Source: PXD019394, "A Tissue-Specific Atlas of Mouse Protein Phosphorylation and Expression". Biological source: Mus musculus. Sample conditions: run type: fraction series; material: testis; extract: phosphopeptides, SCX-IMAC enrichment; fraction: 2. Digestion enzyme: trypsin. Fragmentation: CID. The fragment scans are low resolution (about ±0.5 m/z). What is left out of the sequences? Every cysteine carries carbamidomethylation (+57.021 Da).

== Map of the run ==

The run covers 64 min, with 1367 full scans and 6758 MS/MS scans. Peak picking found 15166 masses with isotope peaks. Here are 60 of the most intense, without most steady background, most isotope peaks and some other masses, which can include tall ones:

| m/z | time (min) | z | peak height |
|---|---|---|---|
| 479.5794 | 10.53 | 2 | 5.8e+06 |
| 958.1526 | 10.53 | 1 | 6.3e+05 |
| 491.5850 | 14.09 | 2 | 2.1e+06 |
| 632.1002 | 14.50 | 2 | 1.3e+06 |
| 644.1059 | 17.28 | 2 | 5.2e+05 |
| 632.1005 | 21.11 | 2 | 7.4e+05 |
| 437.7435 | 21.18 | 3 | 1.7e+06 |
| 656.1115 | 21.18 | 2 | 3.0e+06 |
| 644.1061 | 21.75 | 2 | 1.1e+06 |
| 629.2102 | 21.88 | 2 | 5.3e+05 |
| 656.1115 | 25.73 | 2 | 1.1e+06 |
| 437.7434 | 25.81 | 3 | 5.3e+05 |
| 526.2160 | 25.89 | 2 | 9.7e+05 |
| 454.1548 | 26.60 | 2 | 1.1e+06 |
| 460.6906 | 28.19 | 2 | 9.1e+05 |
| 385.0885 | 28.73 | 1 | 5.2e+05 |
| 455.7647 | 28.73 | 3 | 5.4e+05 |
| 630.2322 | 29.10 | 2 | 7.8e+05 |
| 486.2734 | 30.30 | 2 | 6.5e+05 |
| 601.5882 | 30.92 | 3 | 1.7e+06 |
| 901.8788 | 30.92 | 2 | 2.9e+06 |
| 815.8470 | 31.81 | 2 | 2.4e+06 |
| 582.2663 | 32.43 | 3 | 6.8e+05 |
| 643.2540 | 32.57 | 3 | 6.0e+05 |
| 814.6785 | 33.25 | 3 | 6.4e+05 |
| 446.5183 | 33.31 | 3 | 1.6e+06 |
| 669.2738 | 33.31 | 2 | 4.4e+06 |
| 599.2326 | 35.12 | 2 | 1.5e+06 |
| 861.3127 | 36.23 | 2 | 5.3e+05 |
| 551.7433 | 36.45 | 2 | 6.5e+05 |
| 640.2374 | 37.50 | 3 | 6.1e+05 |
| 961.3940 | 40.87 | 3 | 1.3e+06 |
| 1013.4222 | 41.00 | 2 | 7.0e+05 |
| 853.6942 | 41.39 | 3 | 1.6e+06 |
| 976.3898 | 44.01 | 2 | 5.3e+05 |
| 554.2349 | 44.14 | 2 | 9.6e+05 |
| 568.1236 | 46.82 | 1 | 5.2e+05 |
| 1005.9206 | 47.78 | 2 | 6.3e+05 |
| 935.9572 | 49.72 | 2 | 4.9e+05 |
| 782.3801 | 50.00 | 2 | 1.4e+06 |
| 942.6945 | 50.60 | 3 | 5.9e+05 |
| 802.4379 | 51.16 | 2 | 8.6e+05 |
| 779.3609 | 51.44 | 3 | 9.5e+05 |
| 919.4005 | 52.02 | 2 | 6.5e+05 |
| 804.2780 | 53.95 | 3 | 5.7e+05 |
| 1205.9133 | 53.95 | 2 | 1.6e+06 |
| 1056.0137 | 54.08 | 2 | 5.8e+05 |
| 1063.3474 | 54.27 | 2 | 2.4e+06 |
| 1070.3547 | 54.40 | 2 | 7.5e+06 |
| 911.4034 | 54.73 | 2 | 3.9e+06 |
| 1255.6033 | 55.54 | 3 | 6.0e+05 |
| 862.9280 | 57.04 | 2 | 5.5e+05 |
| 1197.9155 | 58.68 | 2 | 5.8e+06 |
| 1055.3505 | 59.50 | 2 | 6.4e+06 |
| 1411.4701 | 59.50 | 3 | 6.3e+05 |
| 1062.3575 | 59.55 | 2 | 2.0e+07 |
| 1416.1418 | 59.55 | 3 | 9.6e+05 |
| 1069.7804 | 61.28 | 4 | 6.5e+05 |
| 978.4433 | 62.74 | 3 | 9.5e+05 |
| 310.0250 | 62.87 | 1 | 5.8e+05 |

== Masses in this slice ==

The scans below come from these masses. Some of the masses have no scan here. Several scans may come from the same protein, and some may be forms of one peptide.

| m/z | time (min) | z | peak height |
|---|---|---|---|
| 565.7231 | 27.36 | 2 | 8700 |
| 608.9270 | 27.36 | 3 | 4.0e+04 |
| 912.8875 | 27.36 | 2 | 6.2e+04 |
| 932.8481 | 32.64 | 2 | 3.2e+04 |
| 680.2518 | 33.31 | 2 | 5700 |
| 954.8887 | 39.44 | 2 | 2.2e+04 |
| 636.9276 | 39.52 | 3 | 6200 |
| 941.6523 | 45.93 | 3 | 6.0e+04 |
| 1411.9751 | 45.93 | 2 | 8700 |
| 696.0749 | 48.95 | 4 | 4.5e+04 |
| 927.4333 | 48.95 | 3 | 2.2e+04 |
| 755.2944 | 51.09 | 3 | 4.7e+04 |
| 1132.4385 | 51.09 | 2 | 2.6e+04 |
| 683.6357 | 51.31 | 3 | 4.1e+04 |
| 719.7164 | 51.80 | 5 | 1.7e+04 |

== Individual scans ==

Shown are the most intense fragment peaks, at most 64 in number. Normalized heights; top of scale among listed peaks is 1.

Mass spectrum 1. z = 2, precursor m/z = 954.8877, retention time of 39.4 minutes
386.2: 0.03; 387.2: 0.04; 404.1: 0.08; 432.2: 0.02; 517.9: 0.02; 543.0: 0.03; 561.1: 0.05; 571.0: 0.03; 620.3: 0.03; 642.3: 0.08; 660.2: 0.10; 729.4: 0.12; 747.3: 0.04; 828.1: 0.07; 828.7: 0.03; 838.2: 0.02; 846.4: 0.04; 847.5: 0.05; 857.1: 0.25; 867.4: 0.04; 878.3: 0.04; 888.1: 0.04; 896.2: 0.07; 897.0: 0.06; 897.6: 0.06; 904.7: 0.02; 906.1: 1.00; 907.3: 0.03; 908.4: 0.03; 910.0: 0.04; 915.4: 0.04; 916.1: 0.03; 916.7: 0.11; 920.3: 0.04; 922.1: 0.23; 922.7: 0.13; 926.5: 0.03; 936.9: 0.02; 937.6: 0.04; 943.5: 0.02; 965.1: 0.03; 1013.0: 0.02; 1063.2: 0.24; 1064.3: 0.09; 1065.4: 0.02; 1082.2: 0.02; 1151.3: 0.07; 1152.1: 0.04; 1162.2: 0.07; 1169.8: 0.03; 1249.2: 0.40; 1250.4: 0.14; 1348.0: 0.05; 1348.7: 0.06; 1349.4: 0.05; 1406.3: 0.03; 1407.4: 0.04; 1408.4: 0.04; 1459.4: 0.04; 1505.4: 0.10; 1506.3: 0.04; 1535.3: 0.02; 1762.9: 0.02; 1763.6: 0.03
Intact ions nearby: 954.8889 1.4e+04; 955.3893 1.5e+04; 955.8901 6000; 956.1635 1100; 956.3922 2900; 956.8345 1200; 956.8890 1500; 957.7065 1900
Match: SCLAEVSVS[Phospho]S[Phospho]PEVQEK 0.98
Ions assigned:
y(3)-H2O	386.2
y(3)	404.1
b(4)	432.2
b(5)-H2O	543.0
b(5)	561.1
b(6)-H2O	642.3
b(6)	660.2
y(6)	729.4
b(7)	747.3
b(8)	846.4
y(7)	896.2
precursor-H3PO4++	906.1
b(9)-H3PO4	915.4
y(8)-H3PO4	965.1
y(8)	1063.2
b(10)-H3PO4	1082.2
y(10)-H3PO4	1151.3
y(10)-H3PO4 13C	1152.1
y(10)	1249.2
b(12)	1406.3
b(13)-H3PO4	1407.4
b(13)-H3PO4 13C	1408.4
y(12)-H2O	1459.4
b(13)	1505.4
b(13) 13C	1506.3

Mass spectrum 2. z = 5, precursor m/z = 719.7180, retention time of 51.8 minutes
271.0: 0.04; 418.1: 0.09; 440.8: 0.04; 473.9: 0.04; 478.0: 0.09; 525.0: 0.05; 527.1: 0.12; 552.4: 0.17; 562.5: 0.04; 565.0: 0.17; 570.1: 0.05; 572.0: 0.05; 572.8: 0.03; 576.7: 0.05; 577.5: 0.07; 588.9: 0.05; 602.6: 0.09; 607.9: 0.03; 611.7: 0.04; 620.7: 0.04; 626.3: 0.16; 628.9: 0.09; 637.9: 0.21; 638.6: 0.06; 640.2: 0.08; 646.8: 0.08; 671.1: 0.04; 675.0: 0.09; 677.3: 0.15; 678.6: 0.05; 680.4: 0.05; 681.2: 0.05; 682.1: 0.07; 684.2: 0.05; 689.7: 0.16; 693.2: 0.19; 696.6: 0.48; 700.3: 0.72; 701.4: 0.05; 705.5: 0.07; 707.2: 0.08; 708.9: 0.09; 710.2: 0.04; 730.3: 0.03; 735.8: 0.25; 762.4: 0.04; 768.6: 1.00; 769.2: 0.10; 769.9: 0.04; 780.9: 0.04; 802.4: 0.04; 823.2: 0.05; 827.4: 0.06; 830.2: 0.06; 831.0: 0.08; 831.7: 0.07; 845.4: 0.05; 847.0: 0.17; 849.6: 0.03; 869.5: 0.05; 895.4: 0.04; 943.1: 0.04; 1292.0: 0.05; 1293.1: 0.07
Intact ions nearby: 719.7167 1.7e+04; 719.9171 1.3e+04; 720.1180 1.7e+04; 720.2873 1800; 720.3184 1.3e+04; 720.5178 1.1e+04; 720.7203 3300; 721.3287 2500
Match: AQAPTS[Phospho]PPCNSTPSSLLLNCS[Phospho]PSLS[Phospho]PLHPAPR 0.50; else AQAPT[Phospho]SPPCNSTPSSLLLNCS[Phospho]PSLS[Phospho]PLHPAPR 0.05; else AQAPTSPPCNST[Phospho]PSSLLLNCS[Phospho]PSLS[Phospho]PLHPAPR 0.05; else something else 0.40
These differ only in where the modification sits.
Ions assigned, assuming the first:
b(3)	271.0
y(8)++	478.0
y(11)++	626.3
precursor-H3PO4^5	700.3
y(20)+++	768.6
b(17)++	895.4

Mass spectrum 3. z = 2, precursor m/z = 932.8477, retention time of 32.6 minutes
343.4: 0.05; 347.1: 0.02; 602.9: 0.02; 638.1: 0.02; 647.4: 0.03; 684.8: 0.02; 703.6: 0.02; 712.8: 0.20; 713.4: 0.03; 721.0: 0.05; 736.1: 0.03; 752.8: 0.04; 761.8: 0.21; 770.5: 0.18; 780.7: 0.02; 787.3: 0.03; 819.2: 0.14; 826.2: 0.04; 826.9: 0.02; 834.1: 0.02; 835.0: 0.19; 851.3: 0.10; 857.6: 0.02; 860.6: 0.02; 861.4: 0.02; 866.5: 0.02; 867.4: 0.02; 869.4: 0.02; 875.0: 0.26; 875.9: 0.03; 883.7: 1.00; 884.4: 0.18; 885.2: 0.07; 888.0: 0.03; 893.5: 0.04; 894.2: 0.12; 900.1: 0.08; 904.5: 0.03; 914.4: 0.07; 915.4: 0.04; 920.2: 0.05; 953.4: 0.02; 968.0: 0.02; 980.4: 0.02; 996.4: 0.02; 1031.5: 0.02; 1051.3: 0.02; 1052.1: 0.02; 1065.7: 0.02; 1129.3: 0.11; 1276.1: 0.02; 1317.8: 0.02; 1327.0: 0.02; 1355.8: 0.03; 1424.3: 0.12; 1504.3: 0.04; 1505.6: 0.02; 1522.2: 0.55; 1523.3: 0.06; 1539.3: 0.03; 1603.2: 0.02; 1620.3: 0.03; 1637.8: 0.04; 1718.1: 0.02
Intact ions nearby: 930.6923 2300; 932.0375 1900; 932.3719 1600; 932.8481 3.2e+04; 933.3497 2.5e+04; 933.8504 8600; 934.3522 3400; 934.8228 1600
Match: NLDPS[Phospho]EDEAS[Phospho]GNESIK 0.85; else NLDPS[Phospho]EDEASGNES[Phospho]IK 0.15
These differ only in where the modification sits.
Ions assigned, assuming the first:
y(3)	347.1
b(6)-H3PO4	638.1
y(6)	647.4
y(13)-H3PO4++	712.8
b(6)	736.1
y(13)++	761.8
y(14)-H3PO4++	770.5
y(8)-H3PO4	787.3
y(14)++	819.2
y(15)-H3PO4++	826.9
b(7)-NH3	834.1
b(7)	851.3
precursor-H3PO4++	883.7
b(9)-H3PO4	953.4
b(8)	980.4
y(9)-H2O	996.4
y(10)-H3PO4	1031.5
b(9)	1051.3
y(10)	1129.3
y(13)-H3PO4	1424.3
y(13)-H2O	1504.3
y(13)	1522.2
y(13) 13C	1523.3
y(14)-H3PO4	1539.3

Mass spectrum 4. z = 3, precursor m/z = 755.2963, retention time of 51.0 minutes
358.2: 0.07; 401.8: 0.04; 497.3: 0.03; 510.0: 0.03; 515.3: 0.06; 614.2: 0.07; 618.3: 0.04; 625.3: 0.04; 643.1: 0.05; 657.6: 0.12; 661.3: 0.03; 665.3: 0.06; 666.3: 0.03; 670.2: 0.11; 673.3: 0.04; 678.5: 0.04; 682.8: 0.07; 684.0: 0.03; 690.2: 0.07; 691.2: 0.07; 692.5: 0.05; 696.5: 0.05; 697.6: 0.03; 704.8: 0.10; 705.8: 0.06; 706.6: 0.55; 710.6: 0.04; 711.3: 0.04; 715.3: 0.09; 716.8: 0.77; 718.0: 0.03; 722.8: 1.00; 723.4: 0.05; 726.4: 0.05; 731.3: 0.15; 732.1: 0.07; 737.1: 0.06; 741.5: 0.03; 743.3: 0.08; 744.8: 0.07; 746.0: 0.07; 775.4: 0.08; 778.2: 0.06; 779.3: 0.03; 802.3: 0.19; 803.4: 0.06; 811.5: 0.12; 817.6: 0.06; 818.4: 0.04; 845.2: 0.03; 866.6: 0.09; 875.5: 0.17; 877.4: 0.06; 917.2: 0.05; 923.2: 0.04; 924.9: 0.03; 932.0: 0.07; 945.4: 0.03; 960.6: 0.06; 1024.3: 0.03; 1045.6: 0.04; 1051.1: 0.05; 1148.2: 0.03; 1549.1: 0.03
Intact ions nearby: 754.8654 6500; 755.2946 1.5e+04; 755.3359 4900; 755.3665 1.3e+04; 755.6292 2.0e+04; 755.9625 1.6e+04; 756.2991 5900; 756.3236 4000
Match: ASWGLQDS[Phospho]PGS[Phospho]TDSPWQER 0.75; else ASWGLQDS[Phospho]PGST[Phospho]DSPWQER 0.15
These differ only in where the modification sits.
Ions assigned, assuming the first:
b(5)-H2O	497.3
b(5)	515.3
y(4)	618.3
y(11)++	670.2
b(13)-H3PO4++	682.8
y(12)-H3PO4++	704.8
y(5)	715.3
precursor-H3PO4+++	722.8
b(14)-H3PO4++	726.4
b(14)++	775.4
y(6)	802.3
y(6) 13C	803.4
y(13)++	811.5
y(14)-H2O++	866.6
y(14)++	875.5
y(16)++	960.6

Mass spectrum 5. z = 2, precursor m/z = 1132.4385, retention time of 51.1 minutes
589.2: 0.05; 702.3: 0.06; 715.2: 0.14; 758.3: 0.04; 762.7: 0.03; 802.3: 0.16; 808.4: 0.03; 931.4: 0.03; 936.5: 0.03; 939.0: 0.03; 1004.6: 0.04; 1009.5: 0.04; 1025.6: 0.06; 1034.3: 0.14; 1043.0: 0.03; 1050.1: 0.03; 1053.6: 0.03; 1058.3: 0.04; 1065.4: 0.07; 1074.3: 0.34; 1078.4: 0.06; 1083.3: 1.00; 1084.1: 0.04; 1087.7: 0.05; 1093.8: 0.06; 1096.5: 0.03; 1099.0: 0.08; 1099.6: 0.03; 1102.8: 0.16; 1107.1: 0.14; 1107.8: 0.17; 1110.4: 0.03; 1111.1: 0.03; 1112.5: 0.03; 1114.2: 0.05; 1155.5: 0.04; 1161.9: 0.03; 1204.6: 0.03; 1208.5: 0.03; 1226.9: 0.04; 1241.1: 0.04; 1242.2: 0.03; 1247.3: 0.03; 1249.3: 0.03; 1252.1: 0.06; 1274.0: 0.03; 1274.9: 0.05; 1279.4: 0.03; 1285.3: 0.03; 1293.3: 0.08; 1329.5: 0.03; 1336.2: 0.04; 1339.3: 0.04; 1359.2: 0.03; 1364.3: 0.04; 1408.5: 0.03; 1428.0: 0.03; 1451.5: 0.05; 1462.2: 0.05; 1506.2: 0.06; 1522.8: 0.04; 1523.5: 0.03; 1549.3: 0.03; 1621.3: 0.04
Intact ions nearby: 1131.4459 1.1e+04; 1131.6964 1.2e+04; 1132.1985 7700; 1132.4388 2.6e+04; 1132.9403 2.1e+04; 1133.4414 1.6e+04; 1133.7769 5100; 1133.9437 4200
Match: ASWGLQDS[Phospho]PGS[Phospho]TDSPWQER 0.70; else ASWGLQDS[Phospho]PGST[Phospho]DSPWQER 0.25
These differ only in where the modification sits.
Ions assigned, assuming the first:
y(5)	715.2
b(7)	758.3
y(6)	802.3
precursor-H3PO4++	1083.3
b(12)-H3PO4	1249.3
y(11)	1339.3
b(13)-H3PO4	1364.3
b(14)-H3PO4	1451.5
b(13)	1462.2
y(12)	1506.2
y(13)-H3PO4	1523.5
b(14)	1549.3
y(13)	1621.3

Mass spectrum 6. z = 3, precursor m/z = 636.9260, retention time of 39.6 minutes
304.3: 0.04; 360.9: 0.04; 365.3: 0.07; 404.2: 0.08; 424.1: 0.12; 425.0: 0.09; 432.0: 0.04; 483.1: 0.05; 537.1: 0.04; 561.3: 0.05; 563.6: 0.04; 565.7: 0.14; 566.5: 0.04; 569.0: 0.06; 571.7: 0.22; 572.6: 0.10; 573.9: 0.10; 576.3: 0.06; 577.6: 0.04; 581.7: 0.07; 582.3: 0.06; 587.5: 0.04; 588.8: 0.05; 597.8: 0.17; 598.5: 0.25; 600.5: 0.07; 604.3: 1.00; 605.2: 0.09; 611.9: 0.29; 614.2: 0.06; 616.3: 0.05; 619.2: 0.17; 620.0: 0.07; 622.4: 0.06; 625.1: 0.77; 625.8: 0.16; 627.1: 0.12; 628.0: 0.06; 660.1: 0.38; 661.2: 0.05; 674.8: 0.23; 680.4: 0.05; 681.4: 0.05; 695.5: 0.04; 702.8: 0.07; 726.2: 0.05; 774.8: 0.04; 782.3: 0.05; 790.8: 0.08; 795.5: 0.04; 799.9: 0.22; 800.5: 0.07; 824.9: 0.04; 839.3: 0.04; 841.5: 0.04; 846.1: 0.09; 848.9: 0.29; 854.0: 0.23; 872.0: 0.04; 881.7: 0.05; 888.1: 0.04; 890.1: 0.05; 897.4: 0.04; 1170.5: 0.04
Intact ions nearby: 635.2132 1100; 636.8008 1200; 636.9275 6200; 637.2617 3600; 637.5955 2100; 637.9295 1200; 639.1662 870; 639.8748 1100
Same neutral mass as scan 1, in a different charge state and at about the same time. The peaks in common include scan 1's b(4), b(5), b(6), b(8) and y(3).
Match: SCLAEVSVS[Phospho]S[Phospho]PEVQEK 0.85; else SCLAEVS[Phospho]VSS[Phospho]PEVQEK 0.10
These differ only in where the modification sits.
Ions assigned, assuming the first:
b(3)	360.9
y(3)	404.2
b(8)++	424.1
b(4)	432.0
y(8)-H3PO4++	483.1
b(5)	561.3
y(10)-H3PO4++	576.3
precursor-H3PO4+++	604.3
y(5)-H2O	614.2
y(10)++	625.1
b(6)	660.1
b(6) 13C	661.2
y(11)++	674.8
y(13)++	774.8
y(14)-H3PO4++	782.3
b(8)	846.1
b(15)++	881.7

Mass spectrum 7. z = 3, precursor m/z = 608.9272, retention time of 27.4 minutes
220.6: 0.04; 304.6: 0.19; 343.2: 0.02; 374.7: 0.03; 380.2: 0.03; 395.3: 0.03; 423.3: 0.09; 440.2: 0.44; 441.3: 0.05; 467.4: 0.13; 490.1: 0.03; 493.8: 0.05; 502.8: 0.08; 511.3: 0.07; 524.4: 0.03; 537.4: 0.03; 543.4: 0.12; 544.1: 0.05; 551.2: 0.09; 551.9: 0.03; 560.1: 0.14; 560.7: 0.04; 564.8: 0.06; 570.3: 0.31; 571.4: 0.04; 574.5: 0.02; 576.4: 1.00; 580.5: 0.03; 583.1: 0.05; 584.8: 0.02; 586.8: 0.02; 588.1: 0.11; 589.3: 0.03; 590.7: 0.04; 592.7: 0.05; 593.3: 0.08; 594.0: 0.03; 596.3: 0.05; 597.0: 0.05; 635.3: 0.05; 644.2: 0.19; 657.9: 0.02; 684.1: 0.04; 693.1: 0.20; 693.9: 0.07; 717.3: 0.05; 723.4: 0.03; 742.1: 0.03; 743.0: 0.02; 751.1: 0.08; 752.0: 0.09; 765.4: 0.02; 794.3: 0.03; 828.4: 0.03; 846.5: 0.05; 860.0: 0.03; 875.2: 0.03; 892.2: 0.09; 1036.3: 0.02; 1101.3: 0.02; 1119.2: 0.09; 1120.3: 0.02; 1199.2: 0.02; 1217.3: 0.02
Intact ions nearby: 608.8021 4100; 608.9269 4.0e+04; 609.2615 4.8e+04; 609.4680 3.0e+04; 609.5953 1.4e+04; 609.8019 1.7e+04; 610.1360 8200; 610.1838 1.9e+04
Match: T[Phospho]PGNQATAASGT[Phospho]PAPPAR 0.90; else TPGNQAT[Phospho]AASGT[Phospho]PAPPAR 0.05
These differ only in where the modification sits.
Ions assigned, assuming the first:
y(6)++	304.6
y(3)	343.2
y(8)-H3PO4++	374.7
y(4)-NH3	423.3
y(4)	440.2
y(9)++	467.4
y(10)++	502.8
y(5)	511.3
b(6)-H3PO4	551.2
b(12)-H3PO4++ or b(5)-H2O	560.1
precursor-H3PO4+++	576.4
b(14)-H3PO4++	644.2
b(13)++	657.9
b(15)-H3PO4++ or b(14)++	693.1
b(8)-H3PO4	723.4
y(8)-H2O	828.4
y(8)	846.5
b(9)	892.2
b(11)	1036.3
b(12)	1217.3

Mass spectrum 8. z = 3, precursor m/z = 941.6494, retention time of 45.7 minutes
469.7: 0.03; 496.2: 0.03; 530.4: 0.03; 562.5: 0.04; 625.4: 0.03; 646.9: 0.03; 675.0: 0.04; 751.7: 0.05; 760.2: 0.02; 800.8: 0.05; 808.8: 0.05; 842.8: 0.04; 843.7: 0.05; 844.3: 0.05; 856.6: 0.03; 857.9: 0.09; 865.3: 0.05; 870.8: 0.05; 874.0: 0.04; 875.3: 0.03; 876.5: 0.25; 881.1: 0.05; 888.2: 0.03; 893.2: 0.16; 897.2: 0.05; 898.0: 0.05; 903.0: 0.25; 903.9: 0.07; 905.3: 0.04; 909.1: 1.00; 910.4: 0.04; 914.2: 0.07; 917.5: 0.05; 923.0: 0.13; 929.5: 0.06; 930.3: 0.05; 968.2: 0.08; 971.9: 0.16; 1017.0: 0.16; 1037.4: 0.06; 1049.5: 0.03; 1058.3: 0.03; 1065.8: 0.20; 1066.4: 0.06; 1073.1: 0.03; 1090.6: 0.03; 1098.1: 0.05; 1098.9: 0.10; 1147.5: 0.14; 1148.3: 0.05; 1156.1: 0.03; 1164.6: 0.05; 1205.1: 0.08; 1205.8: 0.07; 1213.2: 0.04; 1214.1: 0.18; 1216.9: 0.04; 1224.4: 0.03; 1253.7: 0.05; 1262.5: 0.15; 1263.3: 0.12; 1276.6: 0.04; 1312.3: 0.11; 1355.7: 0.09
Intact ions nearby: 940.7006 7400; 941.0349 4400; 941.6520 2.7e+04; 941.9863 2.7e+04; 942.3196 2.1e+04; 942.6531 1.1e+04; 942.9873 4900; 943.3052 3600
Match: ISVDDYGMDLNS[Phospho]DDS[Phospho]T[Phospho]DDESHPR 0.80; else ISVDDYGMDLNS[Phospho]DDS[Phospho]TDDES[Phospho]HPR 0.15
These differ only in where the modification sits.
Ions assigned, assuming the first:
y(8)-H3PO4++	469.7
y(4)	496.2
b(5)	530.4
y(5)	625.4
b(12)-H3PO4++	646.9
y(12)-H3PO4++	751.7
y(12)++	800.8
y(13)-H3PO4++	808.8
y(13)++	857.9
y(14)-H3PO4++	865.3
precursor-H3PO4+++	909.1
y(15)-H3PO4++	923.0
y(15)++	971.9
y(17)-H3PO4++	1017.0
y(16)++	1037.4
y(17)++	1065.8
y(18)-H3PO4++	1098.9
y(18)++	1147.5
y(19)++	1205.1
y(20)++	1262.5
y(21)++	1312.3
y(22)++	1355.7

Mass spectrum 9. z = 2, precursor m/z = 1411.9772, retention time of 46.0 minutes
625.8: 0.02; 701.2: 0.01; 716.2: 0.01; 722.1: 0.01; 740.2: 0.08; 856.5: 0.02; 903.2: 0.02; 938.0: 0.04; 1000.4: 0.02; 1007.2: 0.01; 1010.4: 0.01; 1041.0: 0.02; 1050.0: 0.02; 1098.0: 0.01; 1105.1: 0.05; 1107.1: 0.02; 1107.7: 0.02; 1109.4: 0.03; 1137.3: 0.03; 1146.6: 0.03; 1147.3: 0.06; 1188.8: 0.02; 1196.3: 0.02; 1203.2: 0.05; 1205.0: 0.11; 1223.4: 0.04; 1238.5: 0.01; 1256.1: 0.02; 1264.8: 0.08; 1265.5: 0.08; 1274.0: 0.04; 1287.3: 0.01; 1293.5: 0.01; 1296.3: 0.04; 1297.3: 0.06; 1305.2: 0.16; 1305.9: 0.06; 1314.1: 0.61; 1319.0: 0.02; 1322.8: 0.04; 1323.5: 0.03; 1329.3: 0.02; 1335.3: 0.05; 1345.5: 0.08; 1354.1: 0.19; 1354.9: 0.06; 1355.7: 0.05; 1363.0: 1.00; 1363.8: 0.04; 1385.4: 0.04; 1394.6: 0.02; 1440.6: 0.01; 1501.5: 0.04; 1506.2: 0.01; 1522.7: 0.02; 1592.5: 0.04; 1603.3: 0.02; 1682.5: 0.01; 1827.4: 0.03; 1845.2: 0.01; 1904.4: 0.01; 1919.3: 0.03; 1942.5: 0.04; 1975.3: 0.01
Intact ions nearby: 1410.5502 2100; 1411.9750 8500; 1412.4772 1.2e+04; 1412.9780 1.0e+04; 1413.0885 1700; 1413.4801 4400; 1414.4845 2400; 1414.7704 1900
Match: ISVDDYGMDLNS[Phospho]DDS[Phospho]T[Phospho]DDESHPR 0.50; else ISVDDYGMDLNS[Phospho]DDS[Phospho]TDDES[Phospho]HPR 0.30; else ISVDDYGMDLNS[Phospho]DDST[Phospho]DDES[Phospho]HPR 0.15
These differ only in where the modification sits.
Ions assigned, assuming the first:
y(6)	740.2
y(9)-H3PO4	1105.1
b(10)	1109.4
y(18)++	1147.3
y(9)	1203.2
y(19)++	1205.0
b(11)	1223.4
y(11)-H3PO4	1335.3
precursor-H3PO4++	1363.0
a(14)	1592.5
y(14)	1827.4
y(15)	1942.5

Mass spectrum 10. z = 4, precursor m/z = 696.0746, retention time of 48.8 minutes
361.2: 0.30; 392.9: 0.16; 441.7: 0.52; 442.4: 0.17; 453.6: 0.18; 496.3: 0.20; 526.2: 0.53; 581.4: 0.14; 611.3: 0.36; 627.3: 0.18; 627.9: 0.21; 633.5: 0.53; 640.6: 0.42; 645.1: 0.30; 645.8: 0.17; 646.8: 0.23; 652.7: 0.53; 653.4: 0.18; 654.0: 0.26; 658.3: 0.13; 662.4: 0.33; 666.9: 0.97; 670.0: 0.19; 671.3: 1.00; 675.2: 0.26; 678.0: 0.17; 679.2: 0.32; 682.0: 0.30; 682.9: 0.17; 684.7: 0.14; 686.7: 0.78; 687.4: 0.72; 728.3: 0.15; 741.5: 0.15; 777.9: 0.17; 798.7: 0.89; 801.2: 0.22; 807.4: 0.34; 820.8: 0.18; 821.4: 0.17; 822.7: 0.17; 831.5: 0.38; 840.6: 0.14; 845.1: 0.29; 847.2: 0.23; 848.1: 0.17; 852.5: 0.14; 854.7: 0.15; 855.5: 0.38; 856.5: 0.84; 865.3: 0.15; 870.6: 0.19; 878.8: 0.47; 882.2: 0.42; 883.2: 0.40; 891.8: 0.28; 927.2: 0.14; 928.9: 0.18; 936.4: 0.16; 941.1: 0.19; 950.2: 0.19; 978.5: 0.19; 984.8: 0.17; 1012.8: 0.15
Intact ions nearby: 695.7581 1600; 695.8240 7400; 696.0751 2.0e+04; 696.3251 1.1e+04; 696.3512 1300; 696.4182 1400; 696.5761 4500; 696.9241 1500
Match: ATAAAAAAAAAASVASAS[Phospho]SSSTAGS[Phospho]PTVLTK at M+1 0.20; else ATAAAAAAAAAASVASASS[Phospho]SSTAGS[Phospho]PTVLTK at M+1 0.15; else ATAAAAAAAAAASVASASSSS[Phospho]TAGS[Phospho]PTVLTK at M+1 0.10; else ATAAAAAAAAAASVAS[Phospho]ASSSSTAGS[Phospho]PTVLTK at M+1 0.10; else something else 0.45
These differ only in where the modification sits.
Ions assigned, assuming the first:
y(3)	361.2
y(8)++	441.7
y(6)	658.3
b(9)	670.0
precursor-H3PO4++++	671.3
y(15)-H3PO4++ or b(19)-H3PO4++	728.3
y(16)++ or b(20)++	820.8
y(17)++	856.5
y(8)	882.2
b(24)++	978.5
y(20)++	984.8
b(25)-H3PO4++	1012.8

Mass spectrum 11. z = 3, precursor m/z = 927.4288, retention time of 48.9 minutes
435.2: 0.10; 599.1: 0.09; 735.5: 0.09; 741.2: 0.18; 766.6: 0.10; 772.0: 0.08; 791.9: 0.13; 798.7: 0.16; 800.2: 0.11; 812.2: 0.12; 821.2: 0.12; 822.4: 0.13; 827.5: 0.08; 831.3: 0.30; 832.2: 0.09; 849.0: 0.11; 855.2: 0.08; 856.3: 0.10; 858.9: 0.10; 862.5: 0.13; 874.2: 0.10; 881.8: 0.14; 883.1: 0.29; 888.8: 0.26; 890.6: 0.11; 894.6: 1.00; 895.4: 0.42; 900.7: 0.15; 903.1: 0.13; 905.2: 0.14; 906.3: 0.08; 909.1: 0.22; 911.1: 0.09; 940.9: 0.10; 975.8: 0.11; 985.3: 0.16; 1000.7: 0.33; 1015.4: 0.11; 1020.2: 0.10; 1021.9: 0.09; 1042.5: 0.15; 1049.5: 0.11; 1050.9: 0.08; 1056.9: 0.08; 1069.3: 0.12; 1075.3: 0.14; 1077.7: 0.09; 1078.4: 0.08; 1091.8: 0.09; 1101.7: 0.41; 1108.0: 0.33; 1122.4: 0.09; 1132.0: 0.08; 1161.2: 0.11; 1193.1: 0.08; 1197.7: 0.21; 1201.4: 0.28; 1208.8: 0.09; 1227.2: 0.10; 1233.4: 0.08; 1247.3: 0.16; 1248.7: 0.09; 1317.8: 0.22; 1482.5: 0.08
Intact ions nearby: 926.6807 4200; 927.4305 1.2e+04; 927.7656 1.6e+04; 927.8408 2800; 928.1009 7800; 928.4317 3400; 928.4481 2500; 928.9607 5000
Match: ATAAAAAAAAAASVASASSSSTAGS[Phospho]PT[Phospho]VLTK 0.20; else ATAAAAAAAAAASVASASSSSTAGS[Phospho]PTVLT[Phospho]K 0.15; else ATAAAAAAAAAASVASAS[Phospho]SSSTAGS[Phospho]PTVLTK 0.05; else ATAAAAAAAAAASVASASS[Phospho]SSTAGS[Phospho]PTVLTK 0.05; else something else 0.55
These differ only in where the modification sits.
Ions assigned, assuming the first:
b(8)	599.1
b(10)	741.2
b(11)	812.2
y(16)++	821.2
y(17)++	856.3
b(22)++	874.2
precursor-H3PO4+++	894.6
y(7)	905.2
y(7) 13C	906.3
y(20)++	985.3
y(21)++	1020.2
b(25)++ or b(26)-H3PO4++	1021.9
y(23)-H3PO4++	1042.5
b(14)	1069.3
y(23)++	1091.8
b(15)-H2O	1122.4
b(27)++ or b(28)-H3PO4++	1161.2
b(28)-H2O++	1201.4
y(27)++	1233.4
b(30)++	1317.8
y(14)	1482.5

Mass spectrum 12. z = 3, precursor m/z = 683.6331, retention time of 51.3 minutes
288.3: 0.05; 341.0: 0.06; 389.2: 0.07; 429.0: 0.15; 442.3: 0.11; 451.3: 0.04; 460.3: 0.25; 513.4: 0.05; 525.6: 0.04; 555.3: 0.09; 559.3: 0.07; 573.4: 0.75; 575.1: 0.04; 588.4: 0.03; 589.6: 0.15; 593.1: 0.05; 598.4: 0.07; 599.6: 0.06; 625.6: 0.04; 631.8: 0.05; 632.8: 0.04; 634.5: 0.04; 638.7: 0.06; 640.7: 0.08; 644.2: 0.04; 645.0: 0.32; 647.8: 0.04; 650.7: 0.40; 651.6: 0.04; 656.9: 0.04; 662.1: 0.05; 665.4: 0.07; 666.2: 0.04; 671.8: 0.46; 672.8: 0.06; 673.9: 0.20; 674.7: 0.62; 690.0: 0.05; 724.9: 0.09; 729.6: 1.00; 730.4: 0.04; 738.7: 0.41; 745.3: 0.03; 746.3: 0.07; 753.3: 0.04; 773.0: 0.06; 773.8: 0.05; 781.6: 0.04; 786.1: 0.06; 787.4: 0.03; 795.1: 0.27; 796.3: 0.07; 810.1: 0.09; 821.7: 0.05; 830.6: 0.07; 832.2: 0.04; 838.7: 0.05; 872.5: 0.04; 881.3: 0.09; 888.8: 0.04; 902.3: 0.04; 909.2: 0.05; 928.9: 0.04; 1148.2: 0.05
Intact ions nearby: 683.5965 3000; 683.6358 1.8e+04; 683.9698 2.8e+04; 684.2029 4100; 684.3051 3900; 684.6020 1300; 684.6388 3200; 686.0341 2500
Match: ASVGS[Phospho]DSS[Phospho]PAEQTVLATLR 0.40; else AS[Phospho]VGSDSS[Phospho]PAEQTVLATLR 0.30; else ASVGSDS[Phospho]S[Phospho]PAEQTVLATLR 0.15; else ASVGS[Phospho]DS[Phospho]SPAEQTVLATLR 0.05
These differ only in where the modification sits.
Ions assigned, assuming the first:
y(2)	288.3
y(3)	389.2
y(4)-H2O	442.3
y(4)	460.3
y(5)-H2O	555.3
y(5)	573.4
b(12)-H3PO4++	589.6
y(12)-H3PO4++	634.5
precursor-H3PO4+++	650.7
b(14)-H2O++	729.6
b(14)++	738.7
b(8)-H3PO4	753.3
b(15)++	795.1
b(17)++	881.3

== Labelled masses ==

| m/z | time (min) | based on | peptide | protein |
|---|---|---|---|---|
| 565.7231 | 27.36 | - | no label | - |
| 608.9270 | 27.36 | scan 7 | T[Phospho]PGNQATAASGT[Phospho]PAPPAR (site uncertain) | Ybx2 |
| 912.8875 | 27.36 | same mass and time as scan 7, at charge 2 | T[Phospho]PGNQATAASGT[Phospho]PAPPAR (site uncertain) | Ybx2 |
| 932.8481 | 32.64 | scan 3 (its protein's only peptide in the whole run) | NLDPS[Phospho]EDEAS[Phospho]GNESIK (site uncertain) | Cenpu (rests on one peptide) |
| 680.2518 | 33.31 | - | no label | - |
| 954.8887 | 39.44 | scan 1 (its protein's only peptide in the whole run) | SCLAEVSVS[Phospho]S[Phospho]PEVQEK | Hoxd10 (rests on one peptide) |
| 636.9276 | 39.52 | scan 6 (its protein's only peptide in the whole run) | SCLAEVSVS[Phospho]S[Phospho]PEVQEK (site uncertain) | Hoxd10 (rests on one peptide) |
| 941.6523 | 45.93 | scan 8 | ISVDDYGMDLNS[Phospho]DDS[Phospho]T[Phospho]DDESHPR (site uncertain) | Incenp |
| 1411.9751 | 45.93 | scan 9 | ISVDDYGMDLNS[Phospho]DDS[Phospho]T[Phospho]DDESHPR (site uncertain) | Incenp |
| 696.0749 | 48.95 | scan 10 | ATAAAAAAAAAASVASAS[Phospho]SSSTAGS[Phospho]PTVLTK at M+1 (only a guess) | Incenp, if the peptide is right |
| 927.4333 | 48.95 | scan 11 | ATAAAAAAAAAASVASASSSSTAGS[Phospho]PT[Phospho]VLTK (only a guess) | Incenp, if the peptide is right |
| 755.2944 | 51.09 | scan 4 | ASWGLQDS[Phospho]PGS[Phospho]TDSPWQER (site uncertain) | Incenp |
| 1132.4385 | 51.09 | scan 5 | ASWGLQDS[Phospho]PGS[Phospho]TDSPWQER (site uncertain) | Incenp |
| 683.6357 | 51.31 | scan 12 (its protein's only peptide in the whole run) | ASVGS[Phospho]DSS[Phospho]PAEQTVLATLR (site uncertain) | Shcbp1l (rests on one peptide) |
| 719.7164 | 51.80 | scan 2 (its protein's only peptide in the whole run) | AQAPTS[Phospho]PPCNSTPSSLLLNCS[Phospho]PSLS[Phospho]PLHPAPR (only a guess) | Acd, if the peptide is right (rests on one peptide) |

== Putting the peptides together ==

- Scans 4, 5, 8 and 9: 2 peptides of Inner centromere protein (Incenp, Q9WU62). These scans cover residues 238-256 and 785-807 of its 880 residues. Scans 10 and 11 may belong here too.